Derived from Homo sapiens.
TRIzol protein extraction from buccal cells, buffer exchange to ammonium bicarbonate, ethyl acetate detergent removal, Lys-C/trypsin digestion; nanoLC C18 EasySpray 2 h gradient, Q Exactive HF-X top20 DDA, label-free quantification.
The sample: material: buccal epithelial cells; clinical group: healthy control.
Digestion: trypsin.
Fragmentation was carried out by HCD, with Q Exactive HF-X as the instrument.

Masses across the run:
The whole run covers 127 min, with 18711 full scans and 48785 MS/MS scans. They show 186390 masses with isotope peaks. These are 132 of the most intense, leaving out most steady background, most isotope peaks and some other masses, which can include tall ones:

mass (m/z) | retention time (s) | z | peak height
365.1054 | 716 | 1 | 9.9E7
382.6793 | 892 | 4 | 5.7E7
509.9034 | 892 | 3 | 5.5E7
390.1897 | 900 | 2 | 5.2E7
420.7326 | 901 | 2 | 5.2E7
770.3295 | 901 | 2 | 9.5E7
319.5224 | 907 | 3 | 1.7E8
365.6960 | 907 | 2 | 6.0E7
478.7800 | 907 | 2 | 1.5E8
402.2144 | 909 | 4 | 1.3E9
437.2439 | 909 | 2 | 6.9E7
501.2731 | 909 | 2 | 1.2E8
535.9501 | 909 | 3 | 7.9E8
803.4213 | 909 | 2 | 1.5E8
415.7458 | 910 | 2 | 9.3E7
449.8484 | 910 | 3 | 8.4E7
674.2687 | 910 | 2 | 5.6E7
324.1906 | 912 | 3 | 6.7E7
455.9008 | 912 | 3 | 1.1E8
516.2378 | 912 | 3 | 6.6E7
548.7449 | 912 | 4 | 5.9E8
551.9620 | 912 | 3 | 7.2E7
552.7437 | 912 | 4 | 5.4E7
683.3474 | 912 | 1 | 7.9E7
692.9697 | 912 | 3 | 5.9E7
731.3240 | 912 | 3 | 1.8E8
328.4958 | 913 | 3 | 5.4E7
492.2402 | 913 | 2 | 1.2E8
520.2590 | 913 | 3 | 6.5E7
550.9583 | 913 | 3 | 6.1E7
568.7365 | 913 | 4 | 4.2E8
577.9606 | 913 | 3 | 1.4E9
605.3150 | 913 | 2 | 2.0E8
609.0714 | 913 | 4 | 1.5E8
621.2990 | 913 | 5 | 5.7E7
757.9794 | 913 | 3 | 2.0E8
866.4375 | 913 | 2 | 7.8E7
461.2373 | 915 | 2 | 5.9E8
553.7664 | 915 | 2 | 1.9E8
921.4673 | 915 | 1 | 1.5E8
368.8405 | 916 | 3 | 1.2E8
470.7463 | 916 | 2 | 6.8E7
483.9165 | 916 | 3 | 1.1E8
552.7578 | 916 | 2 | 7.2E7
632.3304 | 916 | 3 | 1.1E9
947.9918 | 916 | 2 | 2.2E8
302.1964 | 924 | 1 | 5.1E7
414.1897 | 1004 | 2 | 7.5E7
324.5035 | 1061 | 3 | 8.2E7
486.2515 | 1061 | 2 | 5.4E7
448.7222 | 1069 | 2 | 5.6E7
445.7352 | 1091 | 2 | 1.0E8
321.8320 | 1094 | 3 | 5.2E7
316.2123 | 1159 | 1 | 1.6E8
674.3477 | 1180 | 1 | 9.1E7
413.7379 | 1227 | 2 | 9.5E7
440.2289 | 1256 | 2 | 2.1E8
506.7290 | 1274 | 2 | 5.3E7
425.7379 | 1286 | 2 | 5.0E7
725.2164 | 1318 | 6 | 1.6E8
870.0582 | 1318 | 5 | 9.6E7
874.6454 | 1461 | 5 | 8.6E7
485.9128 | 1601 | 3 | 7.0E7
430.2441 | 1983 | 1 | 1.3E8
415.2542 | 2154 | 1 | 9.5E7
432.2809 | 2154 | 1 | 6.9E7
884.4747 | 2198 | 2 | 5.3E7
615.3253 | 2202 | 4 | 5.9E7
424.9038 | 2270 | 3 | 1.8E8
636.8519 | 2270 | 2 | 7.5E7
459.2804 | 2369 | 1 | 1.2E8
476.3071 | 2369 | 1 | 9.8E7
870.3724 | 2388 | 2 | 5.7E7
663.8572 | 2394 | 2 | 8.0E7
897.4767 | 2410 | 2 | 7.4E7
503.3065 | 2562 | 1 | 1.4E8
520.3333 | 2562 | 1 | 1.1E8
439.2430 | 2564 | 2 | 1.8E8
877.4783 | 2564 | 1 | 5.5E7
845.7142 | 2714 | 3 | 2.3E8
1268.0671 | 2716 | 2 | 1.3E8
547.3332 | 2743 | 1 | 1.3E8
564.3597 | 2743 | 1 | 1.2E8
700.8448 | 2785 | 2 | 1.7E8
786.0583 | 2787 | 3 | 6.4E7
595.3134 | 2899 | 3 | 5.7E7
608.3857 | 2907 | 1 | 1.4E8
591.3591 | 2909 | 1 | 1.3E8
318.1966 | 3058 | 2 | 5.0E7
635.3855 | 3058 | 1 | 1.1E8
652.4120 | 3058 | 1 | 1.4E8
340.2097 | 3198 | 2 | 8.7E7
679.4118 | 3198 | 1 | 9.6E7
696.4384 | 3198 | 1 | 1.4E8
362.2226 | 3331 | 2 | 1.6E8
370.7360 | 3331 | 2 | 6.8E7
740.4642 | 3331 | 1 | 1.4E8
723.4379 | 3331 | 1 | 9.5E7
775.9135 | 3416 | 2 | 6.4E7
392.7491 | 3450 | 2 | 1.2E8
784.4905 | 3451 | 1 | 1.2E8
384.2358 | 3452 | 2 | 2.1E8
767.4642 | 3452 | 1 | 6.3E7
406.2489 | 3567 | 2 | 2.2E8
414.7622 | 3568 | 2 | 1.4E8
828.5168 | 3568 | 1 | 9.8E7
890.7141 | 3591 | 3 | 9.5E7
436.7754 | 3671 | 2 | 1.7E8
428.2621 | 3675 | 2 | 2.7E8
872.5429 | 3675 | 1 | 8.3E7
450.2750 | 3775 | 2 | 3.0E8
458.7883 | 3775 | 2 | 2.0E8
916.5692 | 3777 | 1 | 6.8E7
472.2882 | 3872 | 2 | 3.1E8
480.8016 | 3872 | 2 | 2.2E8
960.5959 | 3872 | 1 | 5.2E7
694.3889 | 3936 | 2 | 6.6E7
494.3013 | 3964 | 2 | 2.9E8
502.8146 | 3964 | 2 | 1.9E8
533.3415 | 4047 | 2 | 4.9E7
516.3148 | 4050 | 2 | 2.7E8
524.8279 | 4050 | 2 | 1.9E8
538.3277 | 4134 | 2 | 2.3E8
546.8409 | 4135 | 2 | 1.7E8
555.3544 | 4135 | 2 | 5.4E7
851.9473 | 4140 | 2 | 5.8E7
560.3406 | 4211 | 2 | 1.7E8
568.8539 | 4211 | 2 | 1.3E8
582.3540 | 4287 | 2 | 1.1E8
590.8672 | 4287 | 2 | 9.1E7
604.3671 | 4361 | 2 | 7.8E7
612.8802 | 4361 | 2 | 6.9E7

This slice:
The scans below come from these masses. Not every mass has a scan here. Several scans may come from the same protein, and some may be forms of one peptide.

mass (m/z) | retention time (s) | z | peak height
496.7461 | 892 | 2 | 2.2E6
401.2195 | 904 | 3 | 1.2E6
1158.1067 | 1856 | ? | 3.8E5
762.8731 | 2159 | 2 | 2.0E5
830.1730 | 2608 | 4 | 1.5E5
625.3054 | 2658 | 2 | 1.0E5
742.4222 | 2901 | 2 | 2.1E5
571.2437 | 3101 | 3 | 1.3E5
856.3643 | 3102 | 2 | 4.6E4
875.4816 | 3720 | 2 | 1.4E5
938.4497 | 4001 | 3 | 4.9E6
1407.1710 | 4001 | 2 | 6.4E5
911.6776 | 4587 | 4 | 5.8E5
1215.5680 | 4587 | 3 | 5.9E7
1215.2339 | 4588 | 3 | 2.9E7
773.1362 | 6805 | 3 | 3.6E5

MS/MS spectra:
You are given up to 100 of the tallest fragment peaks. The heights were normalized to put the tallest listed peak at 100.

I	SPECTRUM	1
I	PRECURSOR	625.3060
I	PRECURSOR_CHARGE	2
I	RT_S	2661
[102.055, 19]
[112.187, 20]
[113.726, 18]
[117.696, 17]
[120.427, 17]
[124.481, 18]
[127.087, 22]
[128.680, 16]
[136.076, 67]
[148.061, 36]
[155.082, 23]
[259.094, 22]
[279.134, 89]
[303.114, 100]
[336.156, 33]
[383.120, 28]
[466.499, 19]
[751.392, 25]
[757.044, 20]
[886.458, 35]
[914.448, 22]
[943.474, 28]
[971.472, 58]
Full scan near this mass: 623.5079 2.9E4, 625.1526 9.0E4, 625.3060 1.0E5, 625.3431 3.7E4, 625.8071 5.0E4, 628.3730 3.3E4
Annotated peaks:
279.134	y2
336.156	y3
751.392	b7
914.448	b8
971.472	b9
886.458	a8
943.474	a9
136.076	Imm-Y
Assignment: IGRFGYGYGPY (confidence 0.75)
Source protein: Statherin (STATH, P02808), if the peptide is right

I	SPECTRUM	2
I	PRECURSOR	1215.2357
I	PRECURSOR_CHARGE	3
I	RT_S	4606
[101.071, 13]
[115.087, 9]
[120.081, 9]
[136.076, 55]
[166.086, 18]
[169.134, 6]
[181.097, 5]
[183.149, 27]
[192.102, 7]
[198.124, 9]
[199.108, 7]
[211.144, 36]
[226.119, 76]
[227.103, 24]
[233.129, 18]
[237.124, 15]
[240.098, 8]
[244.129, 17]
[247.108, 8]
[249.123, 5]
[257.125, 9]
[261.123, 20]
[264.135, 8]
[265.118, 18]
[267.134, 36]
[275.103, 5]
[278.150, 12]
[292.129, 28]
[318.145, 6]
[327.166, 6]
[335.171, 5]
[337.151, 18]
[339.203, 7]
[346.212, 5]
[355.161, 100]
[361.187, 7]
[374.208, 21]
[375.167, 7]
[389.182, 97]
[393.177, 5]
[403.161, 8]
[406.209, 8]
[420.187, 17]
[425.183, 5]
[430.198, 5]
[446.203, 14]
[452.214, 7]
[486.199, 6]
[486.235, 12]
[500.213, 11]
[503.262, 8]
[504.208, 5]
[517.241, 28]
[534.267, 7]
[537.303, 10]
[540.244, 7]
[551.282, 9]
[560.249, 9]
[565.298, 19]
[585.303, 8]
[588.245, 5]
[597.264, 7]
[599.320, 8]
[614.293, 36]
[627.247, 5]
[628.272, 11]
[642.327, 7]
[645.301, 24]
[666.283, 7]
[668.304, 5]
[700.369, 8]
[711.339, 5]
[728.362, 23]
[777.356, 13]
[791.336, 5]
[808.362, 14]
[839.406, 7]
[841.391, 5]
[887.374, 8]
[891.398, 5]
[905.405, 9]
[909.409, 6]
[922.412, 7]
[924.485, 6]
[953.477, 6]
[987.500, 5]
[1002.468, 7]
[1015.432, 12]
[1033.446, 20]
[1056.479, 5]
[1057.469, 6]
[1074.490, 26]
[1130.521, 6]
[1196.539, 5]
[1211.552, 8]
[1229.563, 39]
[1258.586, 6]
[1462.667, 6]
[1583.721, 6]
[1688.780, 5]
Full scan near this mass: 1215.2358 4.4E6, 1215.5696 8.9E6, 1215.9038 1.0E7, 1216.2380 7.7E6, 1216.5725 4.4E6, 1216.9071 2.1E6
Annotated peaks:
166.086	y1
267.134	y2
430.198	y3
1074.490	y8
1462.667	y11
425.183	b4
588.245	b5
1033.446	b9
1229.563	b11
1583.721	b14
249.123	y2-H2O
540.244	y4-H2O
668.304	y5-H2O
1056.479	y8-H2O
1057.469	y8-NH3
887.374	b8-H2O
1015.432	b9-H2O
1211.552	b11-H2O
560.249	a5
318.145	YGP internal
337.151	PEQ-H2O internal
339.203	QPL internal
355.161	PEQ internal
374.208	PLY internal
375.167	GYGP internal
389.182	PYQ internal
393.177	QYT internal
420.187	QYQ internal
446.203	GPYQ internal
452.214	PEQP internal
486.235	PYQP internal
517.241	QPYQ internal
551.282	PVPEQ internal
565.298	PEQPL internal
585.303	PYQPV internal
599.320	PLYPQ internal
614.293	PQPYQ internal
645.301	PQYQQ internal
728.362	PEQPLY internal
777.356	PYQPQY internal
808.362	PQYQQY internal
101.071	Imm-Q
120.081	Imm-F
136.076	Imm-Y
Assignment: FGYGYGPYQPVPEQPLYPQPYQPQYQQYTF (confidence 0.90)
Source protein: Statherin (STATH, P02808)

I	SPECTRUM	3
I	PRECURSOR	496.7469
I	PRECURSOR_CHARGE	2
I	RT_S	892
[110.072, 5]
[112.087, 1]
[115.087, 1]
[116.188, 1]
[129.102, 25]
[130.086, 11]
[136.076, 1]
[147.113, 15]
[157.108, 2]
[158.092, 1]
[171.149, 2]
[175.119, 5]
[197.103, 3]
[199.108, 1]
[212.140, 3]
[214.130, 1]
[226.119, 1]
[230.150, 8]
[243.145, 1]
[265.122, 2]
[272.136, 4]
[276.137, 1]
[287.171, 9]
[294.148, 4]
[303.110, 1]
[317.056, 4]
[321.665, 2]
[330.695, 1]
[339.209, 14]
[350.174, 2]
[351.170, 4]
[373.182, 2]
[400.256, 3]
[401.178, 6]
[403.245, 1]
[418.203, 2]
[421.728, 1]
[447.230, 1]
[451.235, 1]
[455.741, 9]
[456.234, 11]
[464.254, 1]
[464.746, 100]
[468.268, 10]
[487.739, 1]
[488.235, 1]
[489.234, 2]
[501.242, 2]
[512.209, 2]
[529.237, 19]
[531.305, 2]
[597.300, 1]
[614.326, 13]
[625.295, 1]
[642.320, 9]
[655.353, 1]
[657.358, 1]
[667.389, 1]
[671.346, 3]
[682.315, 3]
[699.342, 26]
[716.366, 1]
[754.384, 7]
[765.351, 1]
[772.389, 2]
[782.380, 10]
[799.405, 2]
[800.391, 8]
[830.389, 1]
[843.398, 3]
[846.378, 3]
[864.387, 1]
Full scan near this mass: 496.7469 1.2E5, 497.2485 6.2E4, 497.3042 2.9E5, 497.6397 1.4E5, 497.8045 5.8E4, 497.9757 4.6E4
Annotated peaks:
147.113	y1
294.148	y2
351.170	y3
464.254	y4
272.136	b2
401.178	b3
529.237	b4
265.122	b4²⁺
642.320	b5
321.665	b5²⁺
699.342	b6
350.174	b6²⁺
846.378	b7
129.102	y1-H2O
130.086	y1-NH3
230.150	y2-CH4SO
276.137	y2-H2O
287.171	y3-CH4SO
400.256	y4-CH4SO
447.230	y4-NH3
657.358	y6-CH4SO
772.389	y7-CH4SO
512.209	b4-NH3
625.295	b5-NH3
682.315	b6-NH3
782.380	b7-CH4SO
373.182	a3
501.242	a4
614.326	a5
671.346	a6
464.746	prec-CH4SO²⁺
487.739	prec-H2O²⁺
488.235	prec-NH3²⁺
112.087	Imm-R-NH3
Assignment: RDEQLGM(+15.99)K (confidence 0.99)
Source protein: Involucrin (IVL, P07476)

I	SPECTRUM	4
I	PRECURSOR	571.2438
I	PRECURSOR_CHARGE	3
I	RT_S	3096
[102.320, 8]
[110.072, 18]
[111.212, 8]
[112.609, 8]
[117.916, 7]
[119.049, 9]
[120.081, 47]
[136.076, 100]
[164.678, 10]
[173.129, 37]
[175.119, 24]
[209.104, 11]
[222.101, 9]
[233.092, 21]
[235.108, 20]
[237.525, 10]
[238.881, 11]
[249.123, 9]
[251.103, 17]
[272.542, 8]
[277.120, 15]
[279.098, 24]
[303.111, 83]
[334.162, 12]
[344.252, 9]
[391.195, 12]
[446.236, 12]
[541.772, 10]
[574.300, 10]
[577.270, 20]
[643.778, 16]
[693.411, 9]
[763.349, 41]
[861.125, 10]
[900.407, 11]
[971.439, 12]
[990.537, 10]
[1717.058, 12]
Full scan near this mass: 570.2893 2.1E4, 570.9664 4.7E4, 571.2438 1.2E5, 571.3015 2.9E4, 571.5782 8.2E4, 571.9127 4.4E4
Annotated peaks:
175.119	y1
391.195	y3
577.270	y4
763.349	y5
900.407	y6
971.439	y7
643.778	y10²⁺
279.098	b2
251.103	a2
209.104	AH internal
249.123	FE-CO internal
277.120	FE internal
110.072	Imm-H
120.081	Imm-F
136.076	Imm-Y
Assignment: YDFEADAHWWSER (confidence 0.99)
Source protein: Ammonium transporter Rh type C (RHCG, Q9UBD6)

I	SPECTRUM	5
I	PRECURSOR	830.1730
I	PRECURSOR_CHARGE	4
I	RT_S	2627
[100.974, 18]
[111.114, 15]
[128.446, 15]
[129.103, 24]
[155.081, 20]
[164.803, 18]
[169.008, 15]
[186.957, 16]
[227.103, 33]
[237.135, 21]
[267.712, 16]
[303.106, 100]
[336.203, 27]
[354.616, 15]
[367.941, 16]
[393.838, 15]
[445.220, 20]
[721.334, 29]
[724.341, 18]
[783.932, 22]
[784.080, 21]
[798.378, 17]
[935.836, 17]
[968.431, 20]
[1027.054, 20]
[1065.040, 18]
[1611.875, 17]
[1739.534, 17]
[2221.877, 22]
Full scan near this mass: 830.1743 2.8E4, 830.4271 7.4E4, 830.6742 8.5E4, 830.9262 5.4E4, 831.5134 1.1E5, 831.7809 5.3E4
Annotated peaks:
721.334	y7
445.220	y9²⁺
1027.054	y20²⁺
784.080	y23³⁺
237.135	b2
336.203	b3
968.431	b9
129.103	y1-H2O
Assignment: VHVSEEGTEPEAM(+15.99)LQVLGPKPALPAGTEDTAK (confidence 0.60)
Source protein: Gelsolin (GSN, P06396), if the peptide is right

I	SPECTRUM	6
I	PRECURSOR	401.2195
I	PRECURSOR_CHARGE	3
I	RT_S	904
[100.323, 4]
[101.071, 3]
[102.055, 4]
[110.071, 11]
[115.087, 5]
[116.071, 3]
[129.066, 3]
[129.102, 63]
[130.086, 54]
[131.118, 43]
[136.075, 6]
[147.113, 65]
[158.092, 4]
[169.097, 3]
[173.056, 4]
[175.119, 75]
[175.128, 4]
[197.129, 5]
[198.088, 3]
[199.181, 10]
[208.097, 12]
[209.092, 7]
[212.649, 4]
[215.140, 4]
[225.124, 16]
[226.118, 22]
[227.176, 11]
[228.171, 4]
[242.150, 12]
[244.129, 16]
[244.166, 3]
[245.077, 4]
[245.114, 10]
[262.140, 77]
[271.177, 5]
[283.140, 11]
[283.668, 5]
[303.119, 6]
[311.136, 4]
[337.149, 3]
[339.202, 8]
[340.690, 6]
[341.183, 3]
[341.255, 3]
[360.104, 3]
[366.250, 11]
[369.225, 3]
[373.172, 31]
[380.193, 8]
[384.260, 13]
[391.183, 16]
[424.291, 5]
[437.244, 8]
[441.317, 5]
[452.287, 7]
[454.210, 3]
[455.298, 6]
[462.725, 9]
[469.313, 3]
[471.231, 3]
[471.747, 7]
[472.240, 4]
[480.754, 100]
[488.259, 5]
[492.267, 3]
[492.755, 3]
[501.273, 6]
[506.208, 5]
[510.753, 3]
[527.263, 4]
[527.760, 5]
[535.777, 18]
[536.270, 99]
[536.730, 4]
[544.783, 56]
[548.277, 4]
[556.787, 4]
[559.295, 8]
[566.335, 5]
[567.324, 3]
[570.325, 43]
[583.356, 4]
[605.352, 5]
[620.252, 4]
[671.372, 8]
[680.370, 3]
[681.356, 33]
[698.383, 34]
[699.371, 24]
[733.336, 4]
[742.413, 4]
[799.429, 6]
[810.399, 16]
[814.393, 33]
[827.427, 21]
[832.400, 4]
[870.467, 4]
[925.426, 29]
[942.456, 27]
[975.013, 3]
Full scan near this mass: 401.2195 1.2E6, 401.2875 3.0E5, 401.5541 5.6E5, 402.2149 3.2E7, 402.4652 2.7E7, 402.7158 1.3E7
Annotated peaks:
147.113	y1
262.140	y2
391.183	y3
506.208	y4
620.252	y5
733.336	y6
480.754	y8²⁺
544.783	y9²⁺
242.150	b2
469.313	b4
129.102	y1-H2O
130.086	y1-NH3
244.129	y2-H2O
245.114	y2-NH3
373.172	y3-H2O
471.747	y8-H2O²⁺
472.240	y8-NH3²⁺
535.777	y9-H2O²⁺
536.270	y9-NH3²⁺
225.124	b2-NH3
452.287	b4-NH3
271.177	a3
441.317	a4
228.171	GK(+42.05) internal
245.077	DE internal
341.255	GK(+42.05)I internal
360.104	DED internal
455.298	GK(+42.05)IN internal
101.071	Imm-Q
102.055	Imm-E
Assignment: LQGK(+42.05)INDEDK (confidence 0.90)
Source protein: Heat shock cognate 71 kDa protein (HSPA8, P11142)

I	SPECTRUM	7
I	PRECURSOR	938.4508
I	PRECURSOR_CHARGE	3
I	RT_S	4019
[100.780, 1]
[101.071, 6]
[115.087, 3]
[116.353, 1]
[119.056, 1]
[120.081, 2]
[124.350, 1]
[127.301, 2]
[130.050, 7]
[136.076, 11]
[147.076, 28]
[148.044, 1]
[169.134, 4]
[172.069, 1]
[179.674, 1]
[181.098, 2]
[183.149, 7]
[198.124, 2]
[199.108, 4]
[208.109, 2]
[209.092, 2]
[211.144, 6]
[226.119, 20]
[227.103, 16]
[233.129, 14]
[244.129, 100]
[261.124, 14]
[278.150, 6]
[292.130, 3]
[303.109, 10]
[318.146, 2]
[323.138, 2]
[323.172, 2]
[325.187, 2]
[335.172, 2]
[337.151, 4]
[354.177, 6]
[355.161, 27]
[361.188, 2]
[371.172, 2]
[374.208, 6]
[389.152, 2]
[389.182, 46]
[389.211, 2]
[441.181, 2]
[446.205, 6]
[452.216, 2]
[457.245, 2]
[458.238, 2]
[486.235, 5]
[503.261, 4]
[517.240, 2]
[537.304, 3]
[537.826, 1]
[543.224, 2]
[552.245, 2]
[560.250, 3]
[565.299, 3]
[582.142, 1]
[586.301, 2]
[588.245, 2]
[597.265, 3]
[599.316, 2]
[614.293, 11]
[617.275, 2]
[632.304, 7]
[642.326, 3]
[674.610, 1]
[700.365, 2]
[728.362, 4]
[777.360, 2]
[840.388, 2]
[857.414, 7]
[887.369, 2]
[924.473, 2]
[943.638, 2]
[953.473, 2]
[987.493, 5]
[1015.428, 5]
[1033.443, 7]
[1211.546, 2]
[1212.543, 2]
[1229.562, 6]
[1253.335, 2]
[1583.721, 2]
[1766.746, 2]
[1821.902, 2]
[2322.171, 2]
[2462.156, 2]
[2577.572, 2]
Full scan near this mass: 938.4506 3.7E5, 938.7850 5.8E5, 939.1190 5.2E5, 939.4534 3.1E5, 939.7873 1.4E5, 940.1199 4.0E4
Compared with scan 2, the neutral mass is about 830.35 Da lighter. Shared peaks include scan 2's b5, b9, b11 and b14. Shifted by that mass: that scan's y8 to 244.129 (y2 here), y11 to 632.304 (y5 here).
Annotated peaks:
147.076	y1
244.129	y2
632.304	y5
857.414	y7
588.245	b5
1033.443	b9
1229.562	b11
1583.721	b14
130.050	y1-NH3
226.119	y2-H2O
227.103	y2-NH3
354.177	y3-H2O
355.161	y3-NH3
517.240	y4-H2O
840.388	y7-NH3
887.369	b8-H2O
1015.428	b9-H2O
1211.546	b11-H2O
1212.543	b11-NH3
560.250	a5
183.149	PL-CO internal
211.144	PL internal
233.129	PY-CO internal
261.124	PY internal
292.130	YQ internal
318.146	YGP internal
323.172	PQP internal
325.187	QPV internal
374.208	PLY internal
389.182	PYQ internal
446.205	GPYQ internal
452.216	PEQP internal
486.235	PYQP internal
565.299	PEQPL internal
599.316	PLYPQ internal
614.293	PQPYQ internal
728.362	PEQPLY internal
101.071	Imm-Q
120.081	Imm-F
136.076	Imm-Y
Assignment: FGYGYGPYQPVPEQPLYPQPYQPQ (confidence 0.90)
Source protein: Statherin (STATH, P02808)

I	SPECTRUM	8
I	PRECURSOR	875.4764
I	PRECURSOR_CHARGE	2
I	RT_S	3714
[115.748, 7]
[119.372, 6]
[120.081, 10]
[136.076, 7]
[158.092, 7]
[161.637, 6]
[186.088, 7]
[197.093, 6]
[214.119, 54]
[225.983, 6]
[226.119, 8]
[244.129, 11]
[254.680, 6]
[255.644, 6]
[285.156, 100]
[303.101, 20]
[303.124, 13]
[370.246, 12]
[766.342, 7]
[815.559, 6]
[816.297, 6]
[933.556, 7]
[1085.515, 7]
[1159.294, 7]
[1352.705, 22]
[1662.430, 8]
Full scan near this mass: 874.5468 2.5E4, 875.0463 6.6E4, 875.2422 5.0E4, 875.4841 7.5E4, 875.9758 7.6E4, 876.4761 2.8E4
Annotated peaks:
1352.705	y11
214.119	b2
285.156	b3
197.093	b2-NH3
158.092	NA-CO internal
186.088	NA internal
766.342	PFTYEQ internal
120.081	Imm-F
136.076	Imm-Y
Assignment: VNAIPFTYEQLDVLK (confidence 0.60)
Source protein: Mesothelin (MSLN, Q13421), if the peptide is right

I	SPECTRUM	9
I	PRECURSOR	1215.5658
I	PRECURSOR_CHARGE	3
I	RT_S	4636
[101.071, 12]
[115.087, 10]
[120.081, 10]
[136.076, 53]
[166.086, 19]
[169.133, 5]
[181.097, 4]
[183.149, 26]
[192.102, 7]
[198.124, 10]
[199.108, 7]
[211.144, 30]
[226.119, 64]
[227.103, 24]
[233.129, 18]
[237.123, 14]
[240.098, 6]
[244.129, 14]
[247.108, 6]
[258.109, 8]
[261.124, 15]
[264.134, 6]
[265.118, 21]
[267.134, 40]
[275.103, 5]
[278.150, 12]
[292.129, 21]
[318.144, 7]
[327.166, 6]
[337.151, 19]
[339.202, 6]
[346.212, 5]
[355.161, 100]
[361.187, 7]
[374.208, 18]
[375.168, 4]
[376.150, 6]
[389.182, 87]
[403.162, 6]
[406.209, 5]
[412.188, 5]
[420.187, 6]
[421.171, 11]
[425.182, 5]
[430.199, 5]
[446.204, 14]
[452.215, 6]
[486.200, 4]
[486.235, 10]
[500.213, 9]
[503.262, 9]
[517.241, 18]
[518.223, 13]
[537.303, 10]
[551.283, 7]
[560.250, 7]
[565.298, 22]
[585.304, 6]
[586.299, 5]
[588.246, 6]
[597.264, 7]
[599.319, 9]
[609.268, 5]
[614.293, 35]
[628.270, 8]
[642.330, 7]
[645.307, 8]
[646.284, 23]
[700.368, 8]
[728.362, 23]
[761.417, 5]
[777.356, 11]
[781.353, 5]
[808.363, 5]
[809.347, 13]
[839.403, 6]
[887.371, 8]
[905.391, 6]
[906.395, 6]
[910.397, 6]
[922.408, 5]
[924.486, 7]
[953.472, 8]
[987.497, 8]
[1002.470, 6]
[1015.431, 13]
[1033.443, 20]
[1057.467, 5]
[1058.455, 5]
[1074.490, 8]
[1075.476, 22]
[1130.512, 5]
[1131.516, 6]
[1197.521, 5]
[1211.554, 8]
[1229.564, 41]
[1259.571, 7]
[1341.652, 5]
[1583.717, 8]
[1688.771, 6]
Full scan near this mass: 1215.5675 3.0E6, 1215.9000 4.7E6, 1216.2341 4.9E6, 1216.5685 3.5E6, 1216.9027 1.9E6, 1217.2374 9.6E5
Annotated peaks:
166.086	y1
267.134	y2
430.199	y3
1075.476	y8
1688.771	y13
425.182	b4
588.246	b5
905.391	b8
1033.443	b9
1229.564	b11
1583.717	b14
412.188	y3-H2O
1057.467	y8-H2O
1058.455	y8-NH3
887.371	b8-H2O
1015.431	b9-H2O
1211.554	b11-H2O
560.250	a5
318.144	YGP internal
337.151	PEQ-H2O internal
339.202	QPL internal
355.161	PEQ internal
374.208	PLY internal
375.168	GYGP internal
389.182	PYQ internal
421.171	QYQ(+0.98) internal
446.204	GPYQ internal
452.215	PEQP internal
486.235	PYQP internal
517.241	QPYQ internal
518.223	PQYQ(+0.98) internal
551.283	PVPEQ internal
565.298	PEQPL internal
585.304	PYQPV internal
599.319	PLYPQ internal
614.293	PQPYQ internal
646.284	PQYQ(+0.98)Q internal
728.362	PEQPLY internal
777.356	PYQPQY internal
809.347	PQYQ(+0.98)QY internal
101.071	Imm-Q
120.081	Imm-F
136.076	Imm-Y
906.395	b8 M+1
Assignment: FGYGYGPYQPVPEQPLYPQPYQPQYQ(+0.98)QYTF (confidence 0.35); or FGYGYGPYQPVPEQPLYPQPYQPQYQQ(+0.98)YTF (confidence 0.25); or FGYGYGPYQPVPEQPLYPQPYQPQ(+0.98)YQQYTF (confidence 0.20)
The fragments leave the site open.
Source protein: Statherin (STATH, P02808)

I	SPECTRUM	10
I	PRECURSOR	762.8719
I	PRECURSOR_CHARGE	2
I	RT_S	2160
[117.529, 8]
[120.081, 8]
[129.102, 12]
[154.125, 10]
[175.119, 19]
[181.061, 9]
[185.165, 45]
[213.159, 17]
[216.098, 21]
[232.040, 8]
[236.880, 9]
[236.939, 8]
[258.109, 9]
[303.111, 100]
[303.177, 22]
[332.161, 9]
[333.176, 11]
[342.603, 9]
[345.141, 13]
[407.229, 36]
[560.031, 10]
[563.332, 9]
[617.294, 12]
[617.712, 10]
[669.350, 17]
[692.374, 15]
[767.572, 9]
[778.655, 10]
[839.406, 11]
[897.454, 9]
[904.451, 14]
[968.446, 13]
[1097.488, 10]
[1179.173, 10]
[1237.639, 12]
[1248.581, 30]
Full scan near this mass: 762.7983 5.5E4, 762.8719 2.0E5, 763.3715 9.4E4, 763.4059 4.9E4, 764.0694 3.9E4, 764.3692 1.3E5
Annotated peaks:
175.119	y1
303.177	y2
563.332	y4
692.374	y5
839.406	y6
968.446	y7
1097.488	y8
213.159	b2
904.451	y7-CH4SO
1248.581	y10-CH4SO
185.165	a2
345.141	SQE internal
120.081	Imm-F
Assignment: LVSQEEM(+15.99)EFIQR (confidence 0.99)
Source protein: Alpha-ketoglutarate dehydrogenase component 4 (KGD4, P82909)

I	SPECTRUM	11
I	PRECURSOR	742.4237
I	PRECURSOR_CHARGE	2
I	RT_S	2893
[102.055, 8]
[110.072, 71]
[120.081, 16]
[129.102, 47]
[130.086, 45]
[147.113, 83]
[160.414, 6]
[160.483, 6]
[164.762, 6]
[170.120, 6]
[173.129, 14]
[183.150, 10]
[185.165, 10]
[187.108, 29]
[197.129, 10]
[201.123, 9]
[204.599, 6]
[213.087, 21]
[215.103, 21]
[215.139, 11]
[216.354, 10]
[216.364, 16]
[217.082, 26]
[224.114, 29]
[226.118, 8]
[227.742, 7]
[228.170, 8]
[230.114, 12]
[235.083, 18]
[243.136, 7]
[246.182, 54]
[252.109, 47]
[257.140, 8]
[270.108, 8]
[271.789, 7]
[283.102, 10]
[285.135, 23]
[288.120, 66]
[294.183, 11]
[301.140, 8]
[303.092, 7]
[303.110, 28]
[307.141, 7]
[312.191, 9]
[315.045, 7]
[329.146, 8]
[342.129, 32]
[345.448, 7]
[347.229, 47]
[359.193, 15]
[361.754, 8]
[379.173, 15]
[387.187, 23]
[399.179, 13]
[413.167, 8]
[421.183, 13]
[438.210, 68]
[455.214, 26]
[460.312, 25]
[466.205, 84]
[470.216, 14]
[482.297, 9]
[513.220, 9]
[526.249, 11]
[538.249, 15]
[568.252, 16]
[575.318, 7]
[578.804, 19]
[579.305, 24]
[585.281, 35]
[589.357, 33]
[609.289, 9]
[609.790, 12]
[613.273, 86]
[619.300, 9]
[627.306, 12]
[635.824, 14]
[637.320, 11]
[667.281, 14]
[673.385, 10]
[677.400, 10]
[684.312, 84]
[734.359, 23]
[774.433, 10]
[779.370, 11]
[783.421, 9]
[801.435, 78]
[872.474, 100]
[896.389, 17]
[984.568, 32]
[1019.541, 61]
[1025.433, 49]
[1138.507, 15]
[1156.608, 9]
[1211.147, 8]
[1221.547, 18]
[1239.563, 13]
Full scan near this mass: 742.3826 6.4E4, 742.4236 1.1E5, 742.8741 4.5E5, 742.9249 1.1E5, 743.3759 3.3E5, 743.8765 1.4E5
Annotated peaks:
147.113	y1
673.385	y6
774.433	y7
984.568	y9
217.082	b2
288.120	b3
387.187	b4
129.102	y1-H2O
130.086	y1-NH3
270.108	b3-H2O
579.305	b6-H2O
359.193	a4
102.055	Imm-E
Assignment: TDAVLPLTVAEVQK (confidence 0.85); or TDAVLPLTVAEQVK (confidence 0.05)
The order of two neighbouring residues is in doubt.
Source protein: Mesothelin (MSLN, Q13421)

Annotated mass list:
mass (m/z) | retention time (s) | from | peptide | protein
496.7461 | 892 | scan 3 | RDEQLGM(+15.99)K | IVL
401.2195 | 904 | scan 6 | LQGK(+42.05)INDEDK | HSPA8
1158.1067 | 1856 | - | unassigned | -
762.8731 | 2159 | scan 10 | LVSQEEM(+15.99)EFIQR | KGD4
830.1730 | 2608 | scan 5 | VHVSEEGTEPEAM(+15.99)LQVLGPKPALPAGTEDTAK (uncertain) | GSN, if the peptide is right
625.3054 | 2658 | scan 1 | IGRFGYGYGPY (uncertain) | STATH, if the peptide is right
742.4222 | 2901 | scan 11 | TDAVLPLTVAEVQK | MSLN
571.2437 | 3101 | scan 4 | YDFEADAHWWSER | RHCG
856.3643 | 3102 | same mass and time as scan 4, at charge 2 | YDFEADAHWWSER | RHCG
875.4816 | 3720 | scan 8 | VNAIPFTYEQLDVLK (uncertain) | MSLN, if the peptide is right
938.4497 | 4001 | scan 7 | FGYGYGPYQPVPEQPLYPQPYQPQ | STATH
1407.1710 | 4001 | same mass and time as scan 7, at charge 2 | FGYGYGPYQPVPEQPLYPQPYQPQ | STATH
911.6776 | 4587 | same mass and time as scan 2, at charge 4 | FGYGYGPYQPVPEQPLYPQPYQPQYQQYTF | STATH
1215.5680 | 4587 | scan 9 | FGYGYGPYQPVPEQPLYPQPYQPQYQ(+0.98)QYTF (site uncertain) | STATH
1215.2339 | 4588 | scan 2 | FGYGYGPYQPVPEQPLYPQPYQPQYQQYTF | STATH
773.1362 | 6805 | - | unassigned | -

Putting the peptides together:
- Scans 2, 7 and 9: 2 peptides of Statherin (STATH, P02808). These scans cover residues 33-62 of its 62 residues. Scan 1 may belong here too.